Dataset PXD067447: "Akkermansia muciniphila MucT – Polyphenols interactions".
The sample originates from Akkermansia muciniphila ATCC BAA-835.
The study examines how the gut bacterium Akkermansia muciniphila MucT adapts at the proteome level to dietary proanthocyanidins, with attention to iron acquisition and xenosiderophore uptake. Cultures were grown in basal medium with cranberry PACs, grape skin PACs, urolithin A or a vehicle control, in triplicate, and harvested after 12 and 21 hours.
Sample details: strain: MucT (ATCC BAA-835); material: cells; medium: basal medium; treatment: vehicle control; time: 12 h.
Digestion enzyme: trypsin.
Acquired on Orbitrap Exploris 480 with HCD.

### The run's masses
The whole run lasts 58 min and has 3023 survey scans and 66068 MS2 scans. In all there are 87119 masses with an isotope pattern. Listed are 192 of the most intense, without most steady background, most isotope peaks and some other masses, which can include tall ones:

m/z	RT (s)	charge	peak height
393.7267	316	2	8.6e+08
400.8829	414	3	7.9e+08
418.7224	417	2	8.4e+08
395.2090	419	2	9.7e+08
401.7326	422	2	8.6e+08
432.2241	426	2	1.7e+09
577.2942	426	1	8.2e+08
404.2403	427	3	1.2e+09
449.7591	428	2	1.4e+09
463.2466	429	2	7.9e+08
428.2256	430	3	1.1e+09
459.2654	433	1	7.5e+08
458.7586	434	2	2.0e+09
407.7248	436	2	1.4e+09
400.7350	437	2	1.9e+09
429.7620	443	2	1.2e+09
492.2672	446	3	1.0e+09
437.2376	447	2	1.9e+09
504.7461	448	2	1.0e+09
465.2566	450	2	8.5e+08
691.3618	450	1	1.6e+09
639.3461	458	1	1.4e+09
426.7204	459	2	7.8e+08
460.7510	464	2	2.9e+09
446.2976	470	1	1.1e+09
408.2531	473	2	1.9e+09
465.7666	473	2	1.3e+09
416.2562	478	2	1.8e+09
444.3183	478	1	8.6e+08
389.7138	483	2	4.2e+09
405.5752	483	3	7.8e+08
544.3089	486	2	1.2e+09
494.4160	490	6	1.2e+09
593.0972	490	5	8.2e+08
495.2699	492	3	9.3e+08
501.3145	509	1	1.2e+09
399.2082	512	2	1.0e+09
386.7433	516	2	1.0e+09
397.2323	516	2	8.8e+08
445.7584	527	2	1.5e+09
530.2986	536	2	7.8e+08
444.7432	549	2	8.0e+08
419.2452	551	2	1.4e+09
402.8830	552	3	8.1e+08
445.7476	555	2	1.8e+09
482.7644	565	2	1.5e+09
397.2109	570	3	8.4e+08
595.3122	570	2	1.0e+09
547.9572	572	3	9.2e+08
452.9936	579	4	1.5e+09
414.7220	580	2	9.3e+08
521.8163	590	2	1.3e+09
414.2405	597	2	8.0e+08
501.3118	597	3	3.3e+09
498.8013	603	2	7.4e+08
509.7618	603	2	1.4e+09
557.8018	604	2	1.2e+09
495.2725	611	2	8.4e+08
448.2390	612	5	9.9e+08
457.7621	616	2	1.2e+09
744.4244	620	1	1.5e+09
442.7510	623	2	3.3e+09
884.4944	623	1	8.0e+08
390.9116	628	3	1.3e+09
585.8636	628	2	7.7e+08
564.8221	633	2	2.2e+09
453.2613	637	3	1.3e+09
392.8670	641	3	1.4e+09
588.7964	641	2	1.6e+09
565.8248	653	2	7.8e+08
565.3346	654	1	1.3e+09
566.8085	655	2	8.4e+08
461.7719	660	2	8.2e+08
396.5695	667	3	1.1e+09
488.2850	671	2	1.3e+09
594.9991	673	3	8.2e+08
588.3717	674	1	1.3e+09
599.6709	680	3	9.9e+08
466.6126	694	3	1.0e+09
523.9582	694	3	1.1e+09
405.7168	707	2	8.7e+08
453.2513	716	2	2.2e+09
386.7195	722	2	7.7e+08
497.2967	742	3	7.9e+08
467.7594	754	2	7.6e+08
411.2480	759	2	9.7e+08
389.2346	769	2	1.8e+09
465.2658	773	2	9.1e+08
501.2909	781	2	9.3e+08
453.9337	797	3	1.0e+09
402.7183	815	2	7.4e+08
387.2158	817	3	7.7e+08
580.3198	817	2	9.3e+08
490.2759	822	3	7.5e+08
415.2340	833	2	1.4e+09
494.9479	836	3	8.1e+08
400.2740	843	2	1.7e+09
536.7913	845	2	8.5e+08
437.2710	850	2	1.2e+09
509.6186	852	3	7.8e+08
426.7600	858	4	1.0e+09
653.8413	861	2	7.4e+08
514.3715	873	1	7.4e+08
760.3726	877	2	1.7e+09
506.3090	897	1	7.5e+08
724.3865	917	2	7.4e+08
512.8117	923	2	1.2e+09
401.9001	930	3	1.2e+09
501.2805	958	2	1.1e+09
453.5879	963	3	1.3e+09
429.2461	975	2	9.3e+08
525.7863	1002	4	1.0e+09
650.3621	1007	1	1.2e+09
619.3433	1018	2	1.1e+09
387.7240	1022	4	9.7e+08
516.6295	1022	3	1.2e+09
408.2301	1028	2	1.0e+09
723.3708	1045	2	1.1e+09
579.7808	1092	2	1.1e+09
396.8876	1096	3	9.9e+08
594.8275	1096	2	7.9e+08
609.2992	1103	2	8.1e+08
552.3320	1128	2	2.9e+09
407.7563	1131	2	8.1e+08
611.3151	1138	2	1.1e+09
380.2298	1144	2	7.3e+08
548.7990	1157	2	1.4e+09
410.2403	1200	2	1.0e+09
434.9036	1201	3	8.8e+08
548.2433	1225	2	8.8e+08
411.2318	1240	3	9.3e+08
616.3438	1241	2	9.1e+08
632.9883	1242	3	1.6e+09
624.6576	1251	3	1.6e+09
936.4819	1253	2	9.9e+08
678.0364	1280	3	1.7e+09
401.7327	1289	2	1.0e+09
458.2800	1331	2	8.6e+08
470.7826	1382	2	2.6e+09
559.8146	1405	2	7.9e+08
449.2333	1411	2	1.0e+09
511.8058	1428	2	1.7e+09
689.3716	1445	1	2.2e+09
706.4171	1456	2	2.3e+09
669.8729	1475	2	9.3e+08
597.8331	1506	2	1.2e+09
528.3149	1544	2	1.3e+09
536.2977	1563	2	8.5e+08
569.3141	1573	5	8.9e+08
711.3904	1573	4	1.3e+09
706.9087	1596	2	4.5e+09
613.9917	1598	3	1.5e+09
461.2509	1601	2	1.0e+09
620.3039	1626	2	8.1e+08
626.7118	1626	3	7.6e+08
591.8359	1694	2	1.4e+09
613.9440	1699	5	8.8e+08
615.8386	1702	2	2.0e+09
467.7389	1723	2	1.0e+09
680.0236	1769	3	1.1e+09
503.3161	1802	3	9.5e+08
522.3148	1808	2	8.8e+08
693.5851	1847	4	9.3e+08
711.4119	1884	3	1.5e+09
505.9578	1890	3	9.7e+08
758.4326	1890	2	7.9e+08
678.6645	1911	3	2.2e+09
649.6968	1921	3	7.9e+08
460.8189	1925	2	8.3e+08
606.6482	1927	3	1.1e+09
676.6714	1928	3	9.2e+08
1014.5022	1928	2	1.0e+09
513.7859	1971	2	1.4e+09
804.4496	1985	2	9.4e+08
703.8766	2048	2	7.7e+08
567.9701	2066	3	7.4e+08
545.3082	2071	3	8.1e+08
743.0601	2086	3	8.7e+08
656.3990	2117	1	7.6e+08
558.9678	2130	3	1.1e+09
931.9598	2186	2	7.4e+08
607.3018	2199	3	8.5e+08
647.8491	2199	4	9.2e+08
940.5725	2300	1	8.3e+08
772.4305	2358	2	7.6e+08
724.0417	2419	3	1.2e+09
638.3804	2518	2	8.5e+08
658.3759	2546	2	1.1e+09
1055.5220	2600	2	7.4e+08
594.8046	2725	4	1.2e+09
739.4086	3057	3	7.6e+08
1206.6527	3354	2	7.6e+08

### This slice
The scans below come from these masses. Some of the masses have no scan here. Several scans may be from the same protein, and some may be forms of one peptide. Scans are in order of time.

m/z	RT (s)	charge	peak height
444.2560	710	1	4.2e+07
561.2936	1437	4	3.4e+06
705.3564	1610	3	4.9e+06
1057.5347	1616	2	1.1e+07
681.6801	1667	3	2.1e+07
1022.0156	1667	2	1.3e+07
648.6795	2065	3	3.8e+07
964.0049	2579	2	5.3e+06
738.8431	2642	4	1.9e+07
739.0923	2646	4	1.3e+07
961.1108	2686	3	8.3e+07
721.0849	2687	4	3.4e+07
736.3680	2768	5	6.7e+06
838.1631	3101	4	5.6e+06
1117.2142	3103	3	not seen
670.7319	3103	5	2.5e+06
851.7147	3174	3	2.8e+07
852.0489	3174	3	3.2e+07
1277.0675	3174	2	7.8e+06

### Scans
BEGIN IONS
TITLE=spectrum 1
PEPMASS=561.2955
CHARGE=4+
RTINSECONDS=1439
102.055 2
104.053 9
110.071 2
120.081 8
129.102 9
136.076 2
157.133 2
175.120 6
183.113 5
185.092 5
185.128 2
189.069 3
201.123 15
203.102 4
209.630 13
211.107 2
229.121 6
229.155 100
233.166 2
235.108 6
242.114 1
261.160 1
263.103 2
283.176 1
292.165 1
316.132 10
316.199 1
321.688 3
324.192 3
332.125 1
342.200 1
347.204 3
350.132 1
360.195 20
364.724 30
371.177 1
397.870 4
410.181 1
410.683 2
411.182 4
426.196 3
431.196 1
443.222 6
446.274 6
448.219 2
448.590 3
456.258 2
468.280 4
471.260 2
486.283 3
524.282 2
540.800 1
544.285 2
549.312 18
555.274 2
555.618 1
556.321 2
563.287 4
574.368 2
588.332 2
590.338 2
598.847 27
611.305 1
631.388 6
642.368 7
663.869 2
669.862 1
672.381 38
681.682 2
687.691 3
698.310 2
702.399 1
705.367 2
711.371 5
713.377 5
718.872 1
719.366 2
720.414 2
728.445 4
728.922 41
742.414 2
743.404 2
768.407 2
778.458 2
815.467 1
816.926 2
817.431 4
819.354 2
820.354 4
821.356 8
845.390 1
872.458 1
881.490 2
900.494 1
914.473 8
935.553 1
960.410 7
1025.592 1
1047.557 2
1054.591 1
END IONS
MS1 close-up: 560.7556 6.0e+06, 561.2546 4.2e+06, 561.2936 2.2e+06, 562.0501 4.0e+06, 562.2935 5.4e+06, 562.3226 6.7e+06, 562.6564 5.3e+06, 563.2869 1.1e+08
Call: unknown

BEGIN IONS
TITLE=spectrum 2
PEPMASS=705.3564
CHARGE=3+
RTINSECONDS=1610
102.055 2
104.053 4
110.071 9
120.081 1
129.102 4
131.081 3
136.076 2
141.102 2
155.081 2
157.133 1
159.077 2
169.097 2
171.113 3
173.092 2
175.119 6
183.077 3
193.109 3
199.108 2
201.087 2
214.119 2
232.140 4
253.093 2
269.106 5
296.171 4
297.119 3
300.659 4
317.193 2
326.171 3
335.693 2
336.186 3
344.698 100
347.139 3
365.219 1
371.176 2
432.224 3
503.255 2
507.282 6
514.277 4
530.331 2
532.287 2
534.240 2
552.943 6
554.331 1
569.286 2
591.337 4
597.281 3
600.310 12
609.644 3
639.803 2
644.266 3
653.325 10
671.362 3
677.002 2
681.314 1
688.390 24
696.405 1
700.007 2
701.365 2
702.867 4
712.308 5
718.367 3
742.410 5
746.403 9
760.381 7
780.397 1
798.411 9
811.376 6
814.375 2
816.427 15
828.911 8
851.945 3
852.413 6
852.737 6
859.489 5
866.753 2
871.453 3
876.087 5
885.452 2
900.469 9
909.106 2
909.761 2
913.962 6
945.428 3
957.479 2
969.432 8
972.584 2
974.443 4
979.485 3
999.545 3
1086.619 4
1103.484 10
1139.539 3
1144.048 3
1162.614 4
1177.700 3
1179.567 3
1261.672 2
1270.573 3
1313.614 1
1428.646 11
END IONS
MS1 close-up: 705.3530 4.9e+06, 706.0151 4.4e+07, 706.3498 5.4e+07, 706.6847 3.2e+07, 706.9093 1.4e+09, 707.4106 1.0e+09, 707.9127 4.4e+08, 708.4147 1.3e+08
Call: EANPAPVC(pam)VYKEPDLIER (toss-up)
From: Ribonuclease G (CXT95_07450, A0A2N8I1Y1), if the peptide is right
Ion assignments: {"102.055": "a1+", "136.076": "imm Y", "173.092": "a2+", "175.119": "y1+", "183.077": "b2-H2O+", "201.087": "b2+", "297.119": "b3-H2O+", "530.331": "y4+", "718.367": "y11++", "742.410": "y6+", "816.427": "y13++", "851.945": "y14++", "871.453": "y7+", "900.469": "y15++", "999.545": "y8+", "1162.614": "y9+", "1261.672": "y10+"}

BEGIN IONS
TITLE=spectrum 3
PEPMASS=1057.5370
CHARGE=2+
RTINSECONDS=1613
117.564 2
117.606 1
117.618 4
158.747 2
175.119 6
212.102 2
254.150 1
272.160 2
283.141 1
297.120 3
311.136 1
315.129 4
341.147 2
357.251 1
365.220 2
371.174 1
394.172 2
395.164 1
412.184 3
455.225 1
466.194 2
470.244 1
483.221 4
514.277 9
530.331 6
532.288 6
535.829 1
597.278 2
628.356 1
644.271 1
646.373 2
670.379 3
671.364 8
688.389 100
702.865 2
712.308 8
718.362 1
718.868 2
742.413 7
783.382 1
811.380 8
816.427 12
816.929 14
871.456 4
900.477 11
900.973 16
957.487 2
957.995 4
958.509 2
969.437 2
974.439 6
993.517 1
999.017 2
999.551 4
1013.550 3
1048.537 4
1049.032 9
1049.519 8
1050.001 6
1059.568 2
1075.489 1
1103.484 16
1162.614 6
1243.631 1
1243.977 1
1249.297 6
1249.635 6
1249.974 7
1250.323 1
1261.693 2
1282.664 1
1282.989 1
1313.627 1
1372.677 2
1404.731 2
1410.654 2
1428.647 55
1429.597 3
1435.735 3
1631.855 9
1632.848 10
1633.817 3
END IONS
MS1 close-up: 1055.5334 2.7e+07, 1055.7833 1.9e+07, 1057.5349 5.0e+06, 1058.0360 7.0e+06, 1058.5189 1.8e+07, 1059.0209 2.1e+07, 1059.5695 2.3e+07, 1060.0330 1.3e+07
Call: EANPAPVC(pam)VYKEPDLIER (very likely)
From: Ribonuclease G (CXT95_07450, A0A2N8I1Y1)
Ion assignments: {"175.119": "y1+", "283.141": "internal ANP", "297.120": "b3-H2O+", "315.129": "b3+", "365.220": "internal PAPV", "371.174": "internal PVC(pam)", "394.172": "b4-H2O+", "395.164": "b4-NH3+", "412.184": "b4+", "455.225": "a5+", "466.194": "b5-NH3+", "470.244": "internal PVC(pam)V", "483.221": "b5+", "530.331": "y4+", "718.362": "y11++", "718.868": "y11++ isotope", "742.413": "y6+", "816.427": "y13++", "816.929": "y13++ isotope", "871.456": "y7+", "900.477": "y15++", "900.973": "y15++ isotope", "957.487": "y16++", "957.995": "y16++ isotope", "999.551": "y8+", "1048.537": "prec-H2O++", "1049.032": "prec-NH3++", "1162.614": "y9+", "1243.631": "b11+", "1261.693": "y10+", "1372.677": "b12+", "1435.735": "y11+", "1631.855": "y13+", "1632.848": "y13+ isotope"}

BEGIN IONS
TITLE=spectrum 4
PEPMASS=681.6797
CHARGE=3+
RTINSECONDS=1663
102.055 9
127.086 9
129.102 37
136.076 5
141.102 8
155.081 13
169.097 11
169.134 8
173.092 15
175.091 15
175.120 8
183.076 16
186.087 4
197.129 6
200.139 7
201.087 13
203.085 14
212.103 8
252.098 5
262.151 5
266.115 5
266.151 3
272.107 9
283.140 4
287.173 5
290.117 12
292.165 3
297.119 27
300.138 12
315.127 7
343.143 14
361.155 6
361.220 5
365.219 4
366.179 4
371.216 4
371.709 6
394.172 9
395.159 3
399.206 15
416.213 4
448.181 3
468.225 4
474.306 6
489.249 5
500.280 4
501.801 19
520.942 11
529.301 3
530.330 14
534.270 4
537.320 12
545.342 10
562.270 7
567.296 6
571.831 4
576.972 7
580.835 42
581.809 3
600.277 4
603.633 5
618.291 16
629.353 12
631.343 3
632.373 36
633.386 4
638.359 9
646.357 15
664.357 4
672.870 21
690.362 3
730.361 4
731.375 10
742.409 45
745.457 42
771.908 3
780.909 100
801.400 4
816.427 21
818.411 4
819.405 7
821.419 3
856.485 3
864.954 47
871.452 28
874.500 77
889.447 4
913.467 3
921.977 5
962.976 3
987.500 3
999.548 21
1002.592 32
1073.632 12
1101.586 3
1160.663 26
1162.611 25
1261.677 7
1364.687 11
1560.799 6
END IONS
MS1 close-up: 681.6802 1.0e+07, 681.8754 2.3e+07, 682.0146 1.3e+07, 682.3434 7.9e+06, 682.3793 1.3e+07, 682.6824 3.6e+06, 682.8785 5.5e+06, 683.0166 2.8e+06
Relative to scan 3, the neutral mass is about 71.04 Da lighter. The peaks in common include scan 3's b3+, y1+, y4+, y6+, y7+, y8+, y9+ and y10+. Shifted by that mass, divided by the ion's charge: that scan's y11+ to 1364.687, y13+ to 1560.799, y13++ to 780.909, y15++ to 864.954, y16++ to 921.977.
Call: EANPAPVCVYKEPDLIER (near certain)
From: Ribonuclease G (CXT95_07450, A0A2N8I1Y1)
Ion assignments: {"102.055": "a1+", "136.076": "imm Y", "173.092": "a2+", "175.120": "y1+", "183.076": "b2-H2O+", "201.087": "b2+", "266.151": "internal PAP", "283.140": "internal ANP", "297.119": "b3-H2O+", "300.138": "internal PVC", "315.127": "b3+", "365.219": "internal PAPV", "371.709": "y6++", "394.172": "b4-H2O+", "395.159": "b4-NH3+", "399.206": "internal PVCV", "468.225": "internal PAPVC", "500.280": "y8++", "530.330": "y4+", "562.270": "internal PVCVY", "567.296": "internal PAPVCV", "576.972": "y15+++", "581.809": "y9++", "631.343": "y10++", "690.362": "internal PVCVYK", "742.409": "y6+", "771.908": "y13-H2O++", "780.909": "y13++", "816.427": "y14++", "864.954": "y15++", "871.452": "y7+", "913.467": "y16-NH3++", "921.977": "y16++", "999.548": "y8+", "1162.611": "y9+", "1261.677": "y10+", "1364.687": "y11+", "1560.799": "y13+"}

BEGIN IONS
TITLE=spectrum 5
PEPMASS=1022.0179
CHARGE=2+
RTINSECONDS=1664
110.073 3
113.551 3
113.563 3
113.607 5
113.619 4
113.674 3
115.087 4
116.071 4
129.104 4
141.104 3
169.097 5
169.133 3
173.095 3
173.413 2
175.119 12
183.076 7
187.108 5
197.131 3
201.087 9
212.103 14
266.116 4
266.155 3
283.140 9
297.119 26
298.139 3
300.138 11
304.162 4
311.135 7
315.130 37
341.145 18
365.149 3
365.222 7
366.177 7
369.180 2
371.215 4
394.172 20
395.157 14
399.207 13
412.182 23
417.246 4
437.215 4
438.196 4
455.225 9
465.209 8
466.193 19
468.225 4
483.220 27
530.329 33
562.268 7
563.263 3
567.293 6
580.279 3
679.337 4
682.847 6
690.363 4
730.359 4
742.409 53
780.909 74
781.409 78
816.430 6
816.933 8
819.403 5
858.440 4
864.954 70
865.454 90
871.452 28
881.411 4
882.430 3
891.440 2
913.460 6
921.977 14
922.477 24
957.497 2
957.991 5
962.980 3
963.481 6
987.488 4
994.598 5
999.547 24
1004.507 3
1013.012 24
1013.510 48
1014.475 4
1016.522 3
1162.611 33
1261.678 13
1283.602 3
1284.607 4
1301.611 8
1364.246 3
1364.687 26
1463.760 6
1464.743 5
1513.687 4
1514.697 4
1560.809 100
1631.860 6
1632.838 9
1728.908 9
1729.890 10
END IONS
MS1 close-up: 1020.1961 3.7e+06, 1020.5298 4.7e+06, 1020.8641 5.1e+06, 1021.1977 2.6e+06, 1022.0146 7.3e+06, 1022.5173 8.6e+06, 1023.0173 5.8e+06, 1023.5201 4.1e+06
The same neutral mass as scan 4, in a different charge state and at about the same time. The peaks in common include scan 4's y9+, y10+, y11+, y13+, y13++, y14++, y15++ and y16++.
Call: EANPAPVCVYKEPDLIER (near certain)
From: Ribonuclease G (CXT95_07450, A0A2N8I1Y1)
Ion assignments: {"169.097": "internal PA", "173.095": "a2+", "175.119": "y1+", "183.076": "b2-H2O+", "201.087": "b2+", "212.103": "internal NP", "283.140": "internal ANP", "297.119": "b3-H2O+", "300.138": "internal PVC", "304.162": "y2+", "315.130": "b3+", "394.172": "b4-H2O+", "395.157": "b4-NH3+", "399.207": "internal PVCV", "412.182": "b4+", "417.246": "y3+", "455.225": "a5+", "465.209": "b5-H2O+", "466.193": "b5-NH3+", "468.225": "internal PAPVC", "483.220": "b5+", "530.329": "y4+", "562.268": "internal PVCVY", "567.293": "internal PAPVCV", "679.337": "b7+", "682.847": "y11++", "690.363": "internal PVCVYK", "742.409": "y6+", "780.909": "y13++", "781.409": "y13++ isotope", "816.430": "y14++", "816.933": "y14++ isotope", "864.954": "y15++", "865.454": "y15++ isotope", "871.452": "y7+", "881.411": "b9+", "913.460": "y16-NH3++", "921.977": "y16++", "922.477": "y16++ isotope", "957.497": "y17++", "957.991": "y17++ isotope", "999.547": "y8+", "1013.012": "prec-H2O++", "1013.510": "prec-NH3++", "1162.611": "y9+", "1261.678": "y10+", "1283.602": "b12-H2O+", "1284.607": "b12-H2O+ isotope", "1301.611": "b12+", "1364.687": "y11+", "1463.760": "y12+", "1513.687": "b14+", "1514.697": "b14+ isotope", "1560.809": "y13+", "1631.860": "y14+", "1728.908": "y15+"}

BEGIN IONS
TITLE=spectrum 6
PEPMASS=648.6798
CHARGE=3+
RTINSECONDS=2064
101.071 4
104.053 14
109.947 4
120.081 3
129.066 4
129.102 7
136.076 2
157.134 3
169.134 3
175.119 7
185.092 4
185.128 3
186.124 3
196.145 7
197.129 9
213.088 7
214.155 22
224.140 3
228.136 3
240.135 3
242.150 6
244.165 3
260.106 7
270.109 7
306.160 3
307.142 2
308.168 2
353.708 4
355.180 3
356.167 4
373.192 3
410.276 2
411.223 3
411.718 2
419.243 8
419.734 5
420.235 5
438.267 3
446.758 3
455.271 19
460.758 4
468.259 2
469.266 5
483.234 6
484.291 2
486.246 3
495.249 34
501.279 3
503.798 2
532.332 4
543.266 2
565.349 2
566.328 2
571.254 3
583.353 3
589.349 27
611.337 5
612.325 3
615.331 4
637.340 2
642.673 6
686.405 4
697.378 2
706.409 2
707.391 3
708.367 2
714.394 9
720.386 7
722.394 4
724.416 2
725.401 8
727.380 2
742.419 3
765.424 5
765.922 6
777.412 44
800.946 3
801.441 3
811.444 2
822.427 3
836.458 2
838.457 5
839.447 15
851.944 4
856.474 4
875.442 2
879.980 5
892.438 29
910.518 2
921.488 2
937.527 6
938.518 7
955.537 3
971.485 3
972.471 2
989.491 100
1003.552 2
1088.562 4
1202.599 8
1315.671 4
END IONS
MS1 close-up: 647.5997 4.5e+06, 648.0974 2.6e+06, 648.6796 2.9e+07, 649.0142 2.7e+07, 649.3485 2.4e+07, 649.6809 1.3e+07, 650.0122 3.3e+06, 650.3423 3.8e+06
Call: QIMQKLNVPDGMGIIMR (near certain)
From: Ribonuclease G (CXT95_07450, A0A2N8I1Y1)
Ion assignments: {"101.071": "a1+", "104.053": "imm M", "169.134": "internal VP-CO", "175.119": "y1+", "185.092": "internal PD-CO", "197.129": "internal VP", "213.088": "internal PD", "214.155": "a2+", "224.140": "b2-H2O+", "228.136": "internal LN", "242.150": "b2+", "260.106": "internal MQ", "270.109": "internal PDG", "306.160": "y2+", "355.180": "b3-H2O+", "356.167": "b3-NH3+", "373.192": "b3+", "419.243": "y3+", "419.734": "b7-H2O++", "420.235": "b7-H2O++ isotope", "469.266": "b8-H2O++", "483.234": "b4-H2O+", "484.291": "internal QKLN", "486.246": "y9-H2O++", "495.249": "y9++", "532.332": "y4+", "571.254": "internal PDGMGI", "589.349": "y5+", "611.337": "b5-H2O+", "612.325": "b5-NH3+", "642.673": "prec-H2O+++", "720.386": "y6+", "722.394": "y13++", "724.416": "b6-H2O+", "725.401": "b6-NH3+", "742.419": "b6+", "777.412": "y7+", "838.457": "b7-H2O+", "839.447": "b7-NH3+", "851.944": "y15++", "856.474": "b7+", "892.438": "y8+", "937.527": "b8-H2O+", "938.518": "b8-NH3+", "955.537": "b8+", "971.485": "y9-H2O+", "972.471": "y9-NH3+", "989.491": "y9+", "1088.562": "y10+", "1202.599": "y11+", "1315.671": "y12+"}

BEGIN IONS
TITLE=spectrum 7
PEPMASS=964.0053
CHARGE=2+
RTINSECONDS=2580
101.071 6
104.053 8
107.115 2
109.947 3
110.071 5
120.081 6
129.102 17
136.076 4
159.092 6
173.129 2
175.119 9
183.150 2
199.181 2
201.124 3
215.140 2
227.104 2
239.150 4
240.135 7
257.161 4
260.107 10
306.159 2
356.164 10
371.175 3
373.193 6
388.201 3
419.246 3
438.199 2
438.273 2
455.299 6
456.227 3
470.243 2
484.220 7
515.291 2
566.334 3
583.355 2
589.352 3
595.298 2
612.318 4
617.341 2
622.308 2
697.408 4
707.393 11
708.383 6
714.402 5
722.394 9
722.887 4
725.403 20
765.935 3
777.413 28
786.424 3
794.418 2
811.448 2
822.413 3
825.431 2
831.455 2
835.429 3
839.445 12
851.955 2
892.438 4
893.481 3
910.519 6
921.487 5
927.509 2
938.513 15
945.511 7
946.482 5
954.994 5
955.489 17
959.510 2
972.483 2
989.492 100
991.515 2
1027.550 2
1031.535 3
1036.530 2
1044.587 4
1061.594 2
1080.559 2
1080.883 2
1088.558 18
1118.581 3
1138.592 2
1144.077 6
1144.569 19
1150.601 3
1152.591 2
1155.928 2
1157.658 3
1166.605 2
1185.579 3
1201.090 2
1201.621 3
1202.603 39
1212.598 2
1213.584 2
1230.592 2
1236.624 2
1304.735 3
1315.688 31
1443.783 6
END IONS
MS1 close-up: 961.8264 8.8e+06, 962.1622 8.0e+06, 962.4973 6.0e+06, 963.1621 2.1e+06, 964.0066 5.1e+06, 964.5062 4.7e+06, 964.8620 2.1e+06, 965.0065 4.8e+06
Relative to scan 6, the neutral mass is about 17.02 Da lighter. The peaks in common include that scan's y5+, y7+, y8+, y9+, y10+, y11+, y12+ and y13++. Shifted by that mass: that scan's b3+ to 356.164, b6+ to 725.403, b7+ to 839.445, b8+ to 938.513.
Call: (pyro)-QIMQKLNVPDGMGIIMR (near certain)
From: Ribonuclease G (CXT95_07450, A0A2N8I1Y1)
Ion assignments: {"101.071": "imm Q", "104.053": "imm M", "175.119": "y1+", "257.161": "internal QK", "260.107": "internal MQ", "306.159": "y2+", "356.164": "b3+", "373.193": "internal IMQ", "388.201": "internal MQK", "419.246": "y3+", "455.299": "internal KLNV", "456.227": "a4+", "484.220": "b4+", "589.352": "y5+", "595.298": "b5-NH3+", "612.318": "b5+", "697.408": "a6+", "707.393": "b6-H2O+", "708.383": "b6-NH3+", "722.394": "y13++", "725.403": "b6+", "777.413": "y7+", "786.424": "y14++", "811.448": "a7+", "822.413": "b7-NH3+", "839.445": "b7+", "892.438": "y8+", "910.519": "a8+", "921.487": "b8-NH3+", "938.513": "b8+", "954.994": "prec-H2O++", "955.489": "prec-NH3++", "989.492": "y9+", "1088.558": "y10+", "1150.601": "b10+", "1185.579": "y11-NH3+", "1202.603": "y11+", "1315.688": "y12+", "1443.783": "y13+"}
Probably mixed in: SLLQKSGISFPEGATAFLVNGNSSLVVR (3+, m/z 964.53): b2+ 201.124, y9+ 945.511, y10+ 1044.587, b10+ 1061.594, y11+ 1157.658, y12+ 1304.735

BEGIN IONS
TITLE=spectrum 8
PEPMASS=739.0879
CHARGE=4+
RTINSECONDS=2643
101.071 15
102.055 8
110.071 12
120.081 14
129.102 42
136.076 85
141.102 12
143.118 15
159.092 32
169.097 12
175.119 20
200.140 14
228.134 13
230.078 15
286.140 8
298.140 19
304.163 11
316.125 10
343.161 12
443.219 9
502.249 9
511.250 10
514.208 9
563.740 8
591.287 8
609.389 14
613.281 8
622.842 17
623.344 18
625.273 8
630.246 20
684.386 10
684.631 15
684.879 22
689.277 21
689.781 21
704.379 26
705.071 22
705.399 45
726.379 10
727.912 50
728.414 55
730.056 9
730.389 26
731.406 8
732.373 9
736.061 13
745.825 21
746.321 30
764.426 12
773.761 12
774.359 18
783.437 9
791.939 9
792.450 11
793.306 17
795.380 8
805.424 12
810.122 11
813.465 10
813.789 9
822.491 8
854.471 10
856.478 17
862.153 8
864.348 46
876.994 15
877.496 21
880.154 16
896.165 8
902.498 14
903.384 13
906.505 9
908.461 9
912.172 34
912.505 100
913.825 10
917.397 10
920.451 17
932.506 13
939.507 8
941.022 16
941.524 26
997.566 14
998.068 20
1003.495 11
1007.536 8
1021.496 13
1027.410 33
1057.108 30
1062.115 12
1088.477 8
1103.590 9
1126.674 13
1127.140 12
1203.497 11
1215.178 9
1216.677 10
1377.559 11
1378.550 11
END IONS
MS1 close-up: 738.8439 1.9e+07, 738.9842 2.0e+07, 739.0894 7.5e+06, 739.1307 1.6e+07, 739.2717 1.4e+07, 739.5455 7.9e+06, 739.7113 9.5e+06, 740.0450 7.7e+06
Call: TARDFLTDTVDNIIC(pam)DDAETTEHMR (likely)
From: Ribonuclease G (CXT95_07450, A0A2N8I1Y1) (or a close relative), if the peptide is right
Ion assignments: {"102.055": "imm E", "110.071": "imm H", "120.081": "imm F", "175.119": "y1+", "443.219": "y3+", "502.249": "b9-H2O++", "511.250": "b9++", "591.287": "b5+", "689.781": "y11++", "704.379": "b6+", "746.321": "y12++", "774.359": "y6+", "805.424": "b7+", "903.384": "y7+", "917.397": "y15++", "920.451": "b8+", "1003.495": "b9-H2O+", "1021.496": "b9+", "1378.550": "y11+"}

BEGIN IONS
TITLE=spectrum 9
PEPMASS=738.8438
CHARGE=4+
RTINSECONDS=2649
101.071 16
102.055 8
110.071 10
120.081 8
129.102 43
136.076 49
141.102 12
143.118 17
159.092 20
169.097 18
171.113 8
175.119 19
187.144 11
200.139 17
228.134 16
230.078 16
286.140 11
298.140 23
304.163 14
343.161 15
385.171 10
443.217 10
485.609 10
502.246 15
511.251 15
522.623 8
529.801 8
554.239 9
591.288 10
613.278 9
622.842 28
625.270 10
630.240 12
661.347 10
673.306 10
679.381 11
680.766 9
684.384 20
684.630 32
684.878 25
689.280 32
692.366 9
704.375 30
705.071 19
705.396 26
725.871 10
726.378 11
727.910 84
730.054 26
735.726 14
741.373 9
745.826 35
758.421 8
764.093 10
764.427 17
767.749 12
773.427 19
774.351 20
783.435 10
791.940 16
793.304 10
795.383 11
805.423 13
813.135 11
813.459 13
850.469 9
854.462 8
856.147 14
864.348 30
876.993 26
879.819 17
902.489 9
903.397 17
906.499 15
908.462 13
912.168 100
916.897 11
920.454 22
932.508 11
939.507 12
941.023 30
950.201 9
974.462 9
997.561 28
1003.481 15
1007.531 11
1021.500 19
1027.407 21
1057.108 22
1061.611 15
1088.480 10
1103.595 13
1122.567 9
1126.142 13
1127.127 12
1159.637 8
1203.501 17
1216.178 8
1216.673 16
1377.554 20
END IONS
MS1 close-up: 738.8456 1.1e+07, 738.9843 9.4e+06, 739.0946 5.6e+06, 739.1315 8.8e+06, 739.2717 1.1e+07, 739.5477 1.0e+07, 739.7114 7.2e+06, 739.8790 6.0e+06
Call: TARDFLTDTVDNIIC(pam)DNAETTEHMR (very likely)
From: Ribonuclease G (CXT95_07450, A0A2N8I1Y1)
Ion assignments: {"102.055": "imm E", "110.071": "imm H", "120.081": "imm F", "175.119": "y1+", "343.161": "internal DNI", "443.217": "y3+", "502.246": "b9-H2O++", "511.251": "b9++", "591.288": "b5+", "673.306": "y5+", "680.766": "y11-NH3++", "689.280": "y11++", "704.375": "b6+", "745.826": "y12++", "774.351": "y6+", "805.423": "b7+", "903.397": "y7+", "916.897": "y15++", "920.454": "b8+", "1003.481": "b9-H2O+", "1021.500": "b9+", "1088.480": "y9+", "1203.501": "y10+", "1377.554": "y11+"}

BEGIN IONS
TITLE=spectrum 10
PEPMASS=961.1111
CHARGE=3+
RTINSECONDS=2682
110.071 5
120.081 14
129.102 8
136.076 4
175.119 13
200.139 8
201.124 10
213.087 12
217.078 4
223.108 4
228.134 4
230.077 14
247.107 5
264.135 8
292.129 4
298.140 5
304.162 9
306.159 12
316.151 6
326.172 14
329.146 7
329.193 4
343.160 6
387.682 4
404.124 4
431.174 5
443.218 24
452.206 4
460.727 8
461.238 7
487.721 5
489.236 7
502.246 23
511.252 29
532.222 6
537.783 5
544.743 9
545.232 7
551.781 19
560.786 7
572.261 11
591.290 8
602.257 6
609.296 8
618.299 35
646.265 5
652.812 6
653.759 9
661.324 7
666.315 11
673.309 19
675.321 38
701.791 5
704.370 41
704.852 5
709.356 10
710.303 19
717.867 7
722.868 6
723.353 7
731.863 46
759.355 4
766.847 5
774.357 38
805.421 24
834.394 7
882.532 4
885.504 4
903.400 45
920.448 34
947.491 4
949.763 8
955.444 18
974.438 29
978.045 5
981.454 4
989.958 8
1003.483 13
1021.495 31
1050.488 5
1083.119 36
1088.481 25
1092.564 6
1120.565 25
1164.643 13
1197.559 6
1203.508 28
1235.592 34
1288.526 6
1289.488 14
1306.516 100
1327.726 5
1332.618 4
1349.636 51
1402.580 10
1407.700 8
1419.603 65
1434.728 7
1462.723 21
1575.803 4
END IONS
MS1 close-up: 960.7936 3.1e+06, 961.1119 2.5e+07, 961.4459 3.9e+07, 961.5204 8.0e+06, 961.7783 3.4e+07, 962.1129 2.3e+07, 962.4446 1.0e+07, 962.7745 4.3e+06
Relative to scan 9, the neutral mass is about 71.03 Da lighter. Recurring here: that scan's b9++, y1+, y3+, y5+, y6+, y7+, y9+ and y10+. Moved by the same mass, divided by the ion's charge: scan 9's y11+ to 1306.516, y11++ to 653.759, y12++ to 710.303.
Call: TARDFLTDTVDNIICDNAETTEHMR (near certain)
From: Ribonuclease G (CXT95_07450, A0A2N8I1Y1)
Ion assignments: {"110.071": "imm H", "120.081": "imm F", "175.119": "y1+", "200.139": "internal NI-CO", "201.124": "internal TV", "228.134": "internal NI", "230.077": "internal DN", "298.140": "internal DTV-H2O", "306.159": "y2+", "316.151": "internal DTV", "329.146": "internal VDN", "329.193": "b3+", "343.160": "internal DNI", "387.682": "y6++", "404.124": "internal CDNA", "443.218": "y3+", "452.206": "y7++", "460.727": "b8++", "487.721": "y8++", "502.246": "b9-H2O++", "511.252": "b9++", "544.743": "y9++", "551.781": "b10-H2O++", "560.786": "b10++", "572.261": "y4+", "591.290": "b5+", "602.257": "y10++", "609.296": "b11-H2O++", "618.299": "b11++", "653.759": "y11++", "666.315": "b12-H2O++", "673.309": "y5+", "675.321": "b12++", "701.791": "y12-NH3++", "704.370": "b6+", "710.303": "y12++", "723.353": "b13-NH3++", "731.863": "b13++", "766.847": "y13++", "774.357": "y6+", "805.421": "b7+", "903.400": "y7+", "920.448": "b8+", "974.438": "y8+", "989.958": "b18++", "1003.483": "b9-H2O+", "1021.495": "b9+", "1088.481": "y9+", "1092.564": "a10+", "1120.565": "b10+", "1203.508": "y10+", "1235.592": "b11+", "1289.488": "y11-NH3+", "1306.516": "y11+", "1332.618": "b12-NH3+", "1349.636": "b12+", "1402.580": "y12-NH3+", "1419.603": "y12+", "1434.728": "a13+", "1462.723": "b13+", "1575.803": "b14+"}

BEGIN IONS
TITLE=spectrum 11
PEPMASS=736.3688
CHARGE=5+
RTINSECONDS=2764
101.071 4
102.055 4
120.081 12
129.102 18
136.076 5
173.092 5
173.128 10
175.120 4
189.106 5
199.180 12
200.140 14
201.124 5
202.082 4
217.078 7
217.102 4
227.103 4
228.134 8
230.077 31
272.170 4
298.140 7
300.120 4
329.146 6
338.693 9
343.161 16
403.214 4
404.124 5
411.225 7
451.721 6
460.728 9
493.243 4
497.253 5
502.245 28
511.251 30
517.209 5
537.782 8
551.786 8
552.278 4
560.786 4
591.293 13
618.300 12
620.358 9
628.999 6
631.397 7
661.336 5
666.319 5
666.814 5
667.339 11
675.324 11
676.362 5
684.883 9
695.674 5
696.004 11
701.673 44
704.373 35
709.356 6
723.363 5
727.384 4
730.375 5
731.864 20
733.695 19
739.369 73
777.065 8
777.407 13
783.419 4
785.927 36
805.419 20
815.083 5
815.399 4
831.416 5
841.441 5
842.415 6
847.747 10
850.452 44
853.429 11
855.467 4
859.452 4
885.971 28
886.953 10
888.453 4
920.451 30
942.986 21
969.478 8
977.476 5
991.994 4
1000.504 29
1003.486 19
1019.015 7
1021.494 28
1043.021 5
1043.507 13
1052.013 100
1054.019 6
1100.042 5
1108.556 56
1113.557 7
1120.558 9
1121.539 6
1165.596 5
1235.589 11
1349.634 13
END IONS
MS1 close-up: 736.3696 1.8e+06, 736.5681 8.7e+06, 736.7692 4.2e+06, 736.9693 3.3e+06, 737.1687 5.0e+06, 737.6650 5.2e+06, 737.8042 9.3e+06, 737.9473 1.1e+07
Relative to scan 10, the neutral mass is about 796.50 Da heavier. Recurring here: scan 10's b10+, b10++, b11+, b11++, b12+, b12++, b13++ and y1+. Moved by the same mass, divided by the ion's charge: that scan's y6++ to 785.927 (y14++ here), y7++ to 850.452 (y15++ here), y8++ to 885.971 (y16++ here), y9++ to 942.986 (y17++ here), y10++ to 1000.504 (y18++ here).
Call: TARDFLTDTVDNIICDNAETTEHMRAIAGKISR (near certain)
From: Ribonuclease G (CXT95_07450, A0A2N8I1Y1)
Ion assignments: {"102.055": "imm E", "120.081": "imm F", "173.092": "b2+", "173.128": "internal TV-CO", "175.120": "y1+", "189.106": "internal IC-CO", "200.140": "internal NI-CO", "201.124": "internal TV", "202.082": "internal DN-CO", "217.102": "internal IC", "228.134": "internal NI", "230.077": "internal DN", "272.170": "y5-NH3++", "329.146": "internal VDN", "343.161": "internal DNI", "403.214": "b7++", "404.124": "internal CDNA", "451.721": "b8-H2O++", "460.728": "b8++", "502.245": "b9-H2O++", "511.251": "b9++", "551.786": "b10-H2O++", "552.278": "b10-NH3++", "560.786": "b10++", "591.293": "b5+", "618.300": "b11++", "620.358": "y11++", "628.999": "y17+++", "631.397": "y6+", "666.319": "b12-H2O++", "666.814": "b12-NH3++", "667.339": "y18+++", "675.324": "b12++", "676.362": "y12-NH3++", "684.883": "y12++", "701.673": "y19+++", "704.373": "b6+", "723.363": "b13-NH3++", "731.864": "b13++", "739.369": "y20+++", "777.065": "y21+++", "777.407": "y14-NH3++", "785.927": "y14++", "805.419": "b7+", "815.083": "y22+++", "841.441": "y15-H2O++", "850.452": "y15++", "853.429": "y23+++", "885.971": "y16++", "920.451": "b8+", "942.986": "y17++", "991.994": "y18-NH3++", "1000.504": "y18++", "1003.486": "b9-H2O+", "1021.494": "b9+", "1043.021": "y19-H2O++", "1043.507": "y19-NH3++", "1052.013": "y19++", "1100.042": "y20-NH3++", "1108.556": "y20++", "1120.558": "b10+", "1235.589": "b11+", "1349.634": "b12+"}

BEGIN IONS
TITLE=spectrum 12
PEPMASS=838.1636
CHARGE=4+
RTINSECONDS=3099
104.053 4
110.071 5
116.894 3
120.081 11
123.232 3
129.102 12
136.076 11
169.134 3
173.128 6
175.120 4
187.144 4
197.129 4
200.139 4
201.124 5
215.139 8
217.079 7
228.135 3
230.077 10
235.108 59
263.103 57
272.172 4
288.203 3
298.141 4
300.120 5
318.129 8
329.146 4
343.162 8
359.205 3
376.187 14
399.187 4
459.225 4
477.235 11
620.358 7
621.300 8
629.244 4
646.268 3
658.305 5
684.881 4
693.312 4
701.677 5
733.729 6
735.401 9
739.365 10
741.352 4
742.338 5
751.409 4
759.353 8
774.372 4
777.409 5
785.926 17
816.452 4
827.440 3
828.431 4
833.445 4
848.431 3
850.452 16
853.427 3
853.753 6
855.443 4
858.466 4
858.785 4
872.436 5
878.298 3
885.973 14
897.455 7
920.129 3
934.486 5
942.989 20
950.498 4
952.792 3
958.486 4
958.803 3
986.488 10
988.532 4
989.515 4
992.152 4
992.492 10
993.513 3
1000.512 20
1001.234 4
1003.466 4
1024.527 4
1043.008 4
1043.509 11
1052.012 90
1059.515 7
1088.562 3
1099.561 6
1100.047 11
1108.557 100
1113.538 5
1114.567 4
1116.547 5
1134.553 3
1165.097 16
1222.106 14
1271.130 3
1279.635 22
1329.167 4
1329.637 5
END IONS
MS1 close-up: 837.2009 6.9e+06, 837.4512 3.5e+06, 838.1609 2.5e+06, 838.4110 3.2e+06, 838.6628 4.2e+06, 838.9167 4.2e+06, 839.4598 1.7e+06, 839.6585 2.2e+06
Compared with scan 11, this peptide measures about 328.18 Da lighter. Shared peaks include scan 11's y16++, y17++, y18++, y19++, y19+++, y20++, y20+++ and y23+++. Moved by the same mass: that scan's b5+ to 263.103 (b2+ here), b6+ to 376.187 (b3+ here), b7+ to 477.235 (b4+ here), b9+ to 693.312 (b6+ here).
Call: DFLTDTVDNIICDNAETTEHMRAIAGKISR (near certain)
From: Ribonuclease G (CXT95_07450, A0A2N8I1Y1)
Ion assignments: {"104.053": "imm M", "110.071": "imm H", "120.081": "imm F", "173.128": "internal TV-CO", "175.120": "y1+", "187.144": "internal LT-CO", "197.129": "internal LT-H2O", "200.139": "internal NI-CO", "201.124": "internal TV", "215.139": "internal LT", "228.135": "internal NI", "230.077": "internal DN", "235.108": "a2+", "263.103": "b2+", "300.120": "internal TDT-H2O", "318.129": "internal TDT", "329.146": "internal VDN", "343.162": "internal DNI", "376.187": "b3+", "459.225": "b4-H2O+", "477.235": "b4+", "620.358": "y11++", "684.881": "y12++", "693.312": "b6+", "701.677": "y19+++", "735.401": "y13++", "739.365": "y20+++", "774.372": "b7-H2O+", "777.409": "y14-NH3++", "785.926": "y14++", "850.452": "y15++", "853.427": "y23+++", "885.973": "y16++", "920.129": "y25+++", "934.486": "y17-NH3++", "942.989": "y17++", "958.486": "y26+++", "992.152": "y27+++", "992.492": "y27+++ isotope", "1000.512": "y18++", "1043.008": "y19-H2O++", "1043.509": "y19-NH3++", "1052.012": "y19++", "1099.561": "y20-H2O++", "1100.047": "y20-NH3++", "1108.557": "y20++", "1134.553": "b10+", "1165.097": "y21++", "1222.106": "y22++", "1271.130": "y23-NH3++", "1279.635": "y23++", "1329.167": "y24++"}

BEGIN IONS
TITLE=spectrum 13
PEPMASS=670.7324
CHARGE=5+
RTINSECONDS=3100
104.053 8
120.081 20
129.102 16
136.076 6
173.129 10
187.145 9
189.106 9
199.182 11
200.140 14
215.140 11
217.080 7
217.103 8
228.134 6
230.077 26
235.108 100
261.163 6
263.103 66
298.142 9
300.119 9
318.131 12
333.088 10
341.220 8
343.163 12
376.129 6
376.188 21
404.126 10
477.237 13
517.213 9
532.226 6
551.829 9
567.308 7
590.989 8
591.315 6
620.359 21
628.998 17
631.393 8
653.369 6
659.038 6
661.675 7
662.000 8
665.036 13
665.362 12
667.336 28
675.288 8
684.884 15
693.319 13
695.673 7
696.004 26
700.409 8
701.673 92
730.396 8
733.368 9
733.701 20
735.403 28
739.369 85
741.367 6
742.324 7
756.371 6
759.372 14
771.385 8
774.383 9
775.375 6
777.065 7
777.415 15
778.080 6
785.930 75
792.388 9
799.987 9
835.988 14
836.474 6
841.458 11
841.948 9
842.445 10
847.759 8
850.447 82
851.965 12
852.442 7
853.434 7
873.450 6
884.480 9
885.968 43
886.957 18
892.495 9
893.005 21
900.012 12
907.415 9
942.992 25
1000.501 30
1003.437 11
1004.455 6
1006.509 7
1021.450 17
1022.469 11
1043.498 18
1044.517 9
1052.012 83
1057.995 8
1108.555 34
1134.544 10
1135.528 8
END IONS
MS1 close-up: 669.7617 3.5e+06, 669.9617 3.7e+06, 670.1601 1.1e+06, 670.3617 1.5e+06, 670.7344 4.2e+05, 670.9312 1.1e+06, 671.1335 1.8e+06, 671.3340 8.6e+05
Same neutral mass as scan 12, in a different charge state and at about the same time. Recurring here: scan 12's y16++, y17++, y18++, y19++, y19+++, y20++, y20+++ and y23+++.
Call: DFLTDTVDNIICDNAETTEHMRAIAGKISR (near certain)
From: Ribonuclease G (CXT95_07450, A0A2N8I1Y1)
Ion assignments: {"104.053": "imm M", "120.081": "imm F", "187.145": "internal LT-CO", "189.106": "internal IC-CO", "200.140": "internal NI-CO", "215.140": "internal LT", "217.103": "internal IC", "228.134": "internal NI", "230.077": "internal DN", "235.108": "a2+", "261.163": "internal FL", "263.103": "b2+", "300.119": "internal TDT-H2O", "318.131": "internal TDT", "333.088": "internal CDN", "341.220": "internal NII", "343.163": "internal DNI", "376.188": "b3+", "404.126": "internal CDNA", "477.237": "b4+", "551.829": "y10++", "567.308": "y15+++", "590.989": "y16+++", "620.359": "y11++", "628.998": "y17+++", "631.393": "y6+", "667.336": "y18+++", "675.288": "b6-H2O+", "684.884": "y12++", "693.319": "b6+", "701.673": "y19+++", "735.403": "y13++", "739.369": "y20+++", "777.065": "y21+++", "777.415": "y14-NH3++", "785.930": "y14++", "792.388": "b7+", "841.458": "y15-H2O++", "841.948": "y15-NH3++", "842.445": "y15-NH3++ isotope", "850.447": "y15++", "853.434": "y23+++", "885.968": "y16++", "907.415": "b8+", "942.992": "y17++", "1000.501": "y18++", "1003.437": "b9-H2O+", "1021.450": "b9+", "1043.498": "y19-NH3++", "1052.012": "y19++", "1108.555": "y20++", "1134.544": "b10+"}

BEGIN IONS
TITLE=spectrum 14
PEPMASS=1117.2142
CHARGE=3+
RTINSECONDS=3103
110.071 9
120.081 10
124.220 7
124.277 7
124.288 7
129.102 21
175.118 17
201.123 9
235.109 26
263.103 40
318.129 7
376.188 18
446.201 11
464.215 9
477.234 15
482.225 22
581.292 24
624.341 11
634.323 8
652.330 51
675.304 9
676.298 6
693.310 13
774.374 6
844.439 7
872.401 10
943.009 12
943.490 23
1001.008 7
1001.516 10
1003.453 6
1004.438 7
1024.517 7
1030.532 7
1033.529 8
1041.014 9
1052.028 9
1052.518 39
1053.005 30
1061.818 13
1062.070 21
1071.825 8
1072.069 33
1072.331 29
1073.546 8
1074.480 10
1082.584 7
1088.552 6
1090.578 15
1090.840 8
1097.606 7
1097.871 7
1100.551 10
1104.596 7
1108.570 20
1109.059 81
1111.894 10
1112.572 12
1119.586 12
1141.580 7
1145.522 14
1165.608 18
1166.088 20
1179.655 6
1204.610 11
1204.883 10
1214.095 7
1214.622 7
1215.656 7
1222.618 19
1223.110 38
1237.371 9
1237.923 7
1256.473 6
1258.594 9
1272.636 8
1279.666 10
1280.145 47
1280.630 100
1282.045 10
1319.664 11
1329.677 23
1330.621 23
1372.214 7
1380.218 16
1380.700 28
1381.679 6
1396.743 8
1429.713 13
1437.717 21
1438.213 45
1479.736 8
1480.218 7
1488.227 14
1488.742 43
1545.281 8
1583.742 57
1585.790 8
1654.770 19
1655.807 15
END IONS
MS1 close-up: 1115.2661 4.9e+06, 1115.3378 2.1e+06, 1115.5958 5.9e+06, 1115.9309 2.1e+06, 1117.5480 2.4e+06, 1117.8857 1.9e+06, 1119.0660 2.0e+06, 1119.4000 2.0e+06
Same neutral mass as scan 12, at another charge and at about the same time. Recurring here: scan 12's b2+, b3+, b4+, b6+, y1+, y19++ and y20++.
Call: DFLTDTVDNIICDNAETTEHMRAIAGKISR (very likely)
From: Ribonuclease G (CXT95_07450, A0A2N8I1Y1)
Ion assignments: {"110.071": "imm H", "120.081": "imm F", "175.118": "y1+", "235.109": "a2+", "263.103": "b2+", "376.188": "b3+", "477.234": "b4+", "675.304": "b6-H2O+", "693.310": "b6+", "774.374": "b7-H2O+", "1003.453": "b9-H2O+", "1004.438": "b9-NH3+", "1052.028": "y19++", "1108.570": "y20++", "1488.227": "b27++"}

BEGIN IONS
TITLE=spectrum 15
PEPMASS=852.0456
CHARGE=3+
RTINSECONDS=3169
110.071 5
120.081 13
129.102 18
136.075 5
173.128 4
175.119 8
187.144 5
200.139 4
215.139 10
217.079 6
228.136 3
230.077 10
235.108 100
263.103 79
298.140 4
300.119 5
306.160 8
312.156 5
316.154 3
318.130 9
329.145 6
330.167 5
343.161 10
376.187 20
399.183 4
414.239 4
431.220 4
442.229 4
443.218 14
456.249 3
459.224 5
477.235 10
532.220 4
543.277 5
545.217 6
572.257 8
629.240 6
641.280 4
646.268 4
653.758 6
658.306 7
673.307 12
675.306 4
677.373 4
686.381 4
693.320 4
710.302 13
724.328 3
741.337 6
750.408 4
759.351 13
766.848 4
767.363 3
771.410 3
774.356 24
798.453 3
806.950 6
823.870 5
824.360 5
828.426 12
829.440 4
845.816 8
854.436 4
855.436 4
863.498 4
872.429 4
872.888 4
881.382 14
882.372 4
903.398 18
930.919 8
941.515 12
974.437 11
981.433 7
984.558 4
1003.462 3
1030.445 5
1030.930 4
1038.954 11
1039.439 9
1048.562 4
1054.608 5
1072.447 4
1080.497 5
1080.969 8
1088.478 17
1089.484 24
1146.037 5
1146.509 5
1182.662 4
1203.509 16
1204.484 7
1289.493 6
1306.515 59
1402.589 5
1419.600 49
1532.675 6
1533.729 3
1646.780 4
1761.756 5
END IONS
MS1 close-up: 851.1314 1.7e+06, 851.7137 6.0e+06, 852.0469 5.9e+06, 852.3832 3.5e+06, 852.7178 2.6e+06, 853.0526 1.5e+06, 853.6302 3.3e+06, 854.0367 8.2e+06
Call: DFLTDTVDNIICDDAETTEHMR (near certain)
From: Ribonuclease G (CXT95_07450, A0A2N8I1Y1) (or a close relative)
Ion assignments: {"110.071": "imm H", "120.081": "imm F", "175.119": "y1+", "187.144": "internal LT-CO", "200.139": "internal NI-CO", "215.139": "internal LT", "228.136": "internal NI", "230.077": "internal DN", "235.108": "a2+", "263.103": "b2+", "300.119": "internal TDT-H2O", "306.160": "y2+", "312.156": "internal LTD-H2O", "318.130": "internal TDT", "329.145": "internal VDN", "330.167": "internal LTD", "343.161": "internal DNI", "376.187": "b3+", "442.229": "internal VDNI", "443.218": "y3+", "456.249": "internal DNII", "459.224": "b4-H2O+", "477.235": "b4+", "572.257": "y4+", "673.307": "y5+", "774.356": "y6+", "824.360": "y14++", "903.398": "y7+", "974.437": "y8+", "1030.445": "y18-H2O++", "1030.930": "y18-NH3++", "1039.439": "y18++", "1080.969": "y19-H2O++", "1146.509": "y20++", "1204.484": "y10+", "1289.493": "y11-H2O+"}

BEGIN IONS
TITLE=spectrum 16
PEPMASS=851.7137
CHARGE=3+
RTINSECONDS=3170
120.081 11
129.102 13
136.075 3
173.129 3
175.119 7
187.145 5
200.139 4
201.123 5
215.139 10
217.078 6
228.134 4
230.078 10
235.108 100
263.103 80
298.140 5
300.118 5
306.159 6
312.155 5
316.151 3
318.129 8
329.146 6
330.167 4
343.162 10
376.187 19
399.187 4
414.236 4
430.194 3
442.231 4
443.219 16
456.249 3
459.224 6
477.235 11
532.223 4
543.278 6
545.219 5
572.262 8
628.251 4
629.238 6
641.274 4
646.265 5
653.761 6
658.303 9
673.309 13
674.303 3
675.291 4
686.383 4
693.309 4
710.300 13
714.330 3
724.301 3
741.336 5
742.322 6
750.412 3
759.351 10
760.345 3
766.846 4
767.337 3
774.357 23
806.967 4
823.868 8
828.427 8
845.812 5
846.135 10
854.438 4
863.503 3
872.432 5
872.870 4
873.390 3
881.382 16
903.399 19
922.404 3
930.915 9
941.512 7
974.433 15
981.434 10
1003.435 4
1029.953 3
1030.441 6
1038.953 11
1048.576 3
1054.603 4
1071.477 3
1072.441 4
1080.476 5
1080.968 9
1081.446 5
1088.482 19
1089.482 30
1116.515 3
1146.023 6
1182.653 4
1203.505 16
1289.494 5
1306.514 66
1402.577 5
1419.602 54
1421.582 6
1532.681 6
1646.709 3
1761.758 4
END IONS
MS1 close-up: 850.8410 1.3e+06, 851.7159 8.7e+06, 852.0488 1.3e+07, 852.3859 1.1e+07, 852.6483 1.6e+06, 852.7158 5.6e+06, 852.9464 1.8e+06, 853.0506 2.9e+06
Compared with scan 10, this peptide measures about 328.19 Da lighter. Recurring here: scan 10's y8+, y9+, y10+, y11+, y11++, y12+, y12++ and y13++. Moved by the same mass: that scan's b5+ to 263.103 (b2+ here), b6+ to 376.187 (b3+ here), b7+ to 477.235 (b4+ here), b9+ to 693.309 (b6+ here).
Call: DFLTDTVDNIICDNAETTEHMR (near certain)
From: Ribonuclease G (CXT95_07450, A0A2N8I1Y1)
Ion assignments: {"120.081": "imm F", "173.129": "internal TV-CO", "175.119": "y1+", "187.145": "internal LT-CO", "200.139": "internal NI-CO", "201.123": "internal TV", "215.139": "internal LT", "228.134": "internal NI", "230.078": "internal DN", "235.108": "a2+", "263.103": "b2+", "298.140": "internal DTV-H2O", "300.118": "internal TDT-H2O", "306.159": "y2+", "312.155": "internal LTD-H2O", "316.151": "internal DTV", "318.129": "internal TDT", "329.146": "internal VDN", "330.167": "internal LTD", "343.162": "internal DNI", "376.187": "b3+", "430.194": "internal TVDN", "442.231": "internal VDNI", "443.219": "y3+", "456.249": "internal DNII", "459.224": "b4-H2O+", "477.235": "b4+", "572.262": "y4+", "653.761": "y11++", "673.309": "y5+", "693.309": "b6+", "710.300": "y12++", "766.846": "y13++", "774.357": "y6+", "823.868": "y14++", "872.870": "y15-NH3++", "881.382": "y15++", "903.399": "y7+", "922.404": "y16-NH3++", "930.915": "y16++", "974.433": "y8+", "981.434": "y17++", "1003.435": "b9-H2O+", "1029.953": "y18-H2O++", "1030.441": "y18-NH3++", "1038.953": "y18++", "1080.476": "y19-H2O++", "1080.968": "y19-NH3++", "1088.482": "y9+", "1089.482": "y19++", "1116.515": "b10-H2O+", "1146.023": "y20++", "1203.505": "y10+", "1289.494": "y11-NH3+", "1306.514": "y11+", "1402.577": "y12-NH3+", "1419.602": "y12+", "1532.681": "y13+", "1761.758": "y15+"}

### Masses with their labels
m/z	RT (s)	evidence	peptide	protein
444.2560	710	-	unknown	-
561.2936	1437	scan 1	unknown	-
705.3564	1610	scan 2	EANPAPVC(pam)VYKEPDLIER (only a guess)	Ribonuclease G (A0A2N8I1Y1), if the peptide is right
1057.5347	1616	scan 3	EANPAPVC(pam)VYKEPDLIER	Ribonuclease G (A0A2N8I1Y1)
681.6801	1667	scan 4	EANPAPVCVYKEPDLIER	Ribonuclease G (A0A2N8I1Y1)
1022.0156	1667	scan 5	EANPAPVCVYKEPDLIER	Ribonuclease G (A0A2N8I1Y1)
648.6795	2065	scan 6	QIMQKLNVPDGMGIIMR	Ribonuclease G (A0A2N8I1Y1)
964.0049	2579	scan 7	(pyro)-QIMQKLNVPDGMGIIMR	Ribonuclease G (A0A2N8I1Y1)
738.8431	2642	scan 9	TARDFLTDTVDNIIC(pam)DNAETTEHMR	Ribonuclease G (A0A2N8I1Y1)
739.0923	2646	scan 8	TARDFLTDTVDNIIC(pam)DDAETTEHMR (uncertain)	Ribonuclease G (A0A2N8I1Y1) (or a close relative), if the peptide is right
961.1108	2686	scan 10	TARDFLTDTVDNIICDNAETTEHMR	Ribonuclease G (A0A2N8I1Y1)
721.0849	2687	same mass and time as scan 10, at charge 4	TARDFLTDTVDNIICDNAETTEHMR	Ribonuclease G (A0A2N8I1Y1)
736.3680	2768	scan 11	TARDFLTDTVDNIICDNAETTEHMRAIAGKISR	Ribonuclease G (A0A2N8I1Y1)
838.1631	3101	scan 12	DFLTDTVDNIICDNAETTEHMRAIAGKISR	Ribonuclease G (A0A2N8I1Y1)
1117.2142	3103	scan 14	DFLTDTVDNIICDNAETTEHMRAIAGKISR	Ribonuclease G (A0A2N8I1Y1)
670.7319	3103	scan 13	DFLTDTVDNIICDNAETTEHMRAIAGKISR	Ribonuclease G (A0A2N8I1Y1)
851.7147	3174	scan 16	DFLTDTVDNIICDNAETTEHMR	Ribonuclease G (A0A2N8I1Y1)
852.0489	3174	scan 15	DFLTDTVDNIICDDAETTEHMR	Ribonuclease G (A0A2N8I1Y1) (or a close relative)
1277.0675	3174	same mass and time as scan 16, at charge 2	DFLTDTVDNIICDNAETTEHMR	Ribonuclease G (A0A2N8I1Y1)

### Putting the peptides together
- Scans 3, 4, 5, 6, 7, 9, 10, 11, 12, 13, 14, 15 and 16: 7 peptides of Ribonuclease G (CXT95_07450, A0A2N8I1Y1). These scans cover residues 183-199 and 229-279 of its 531 residues. 1 of the peptides could also come from a close relative. Scans 2 and 8 may belong here too.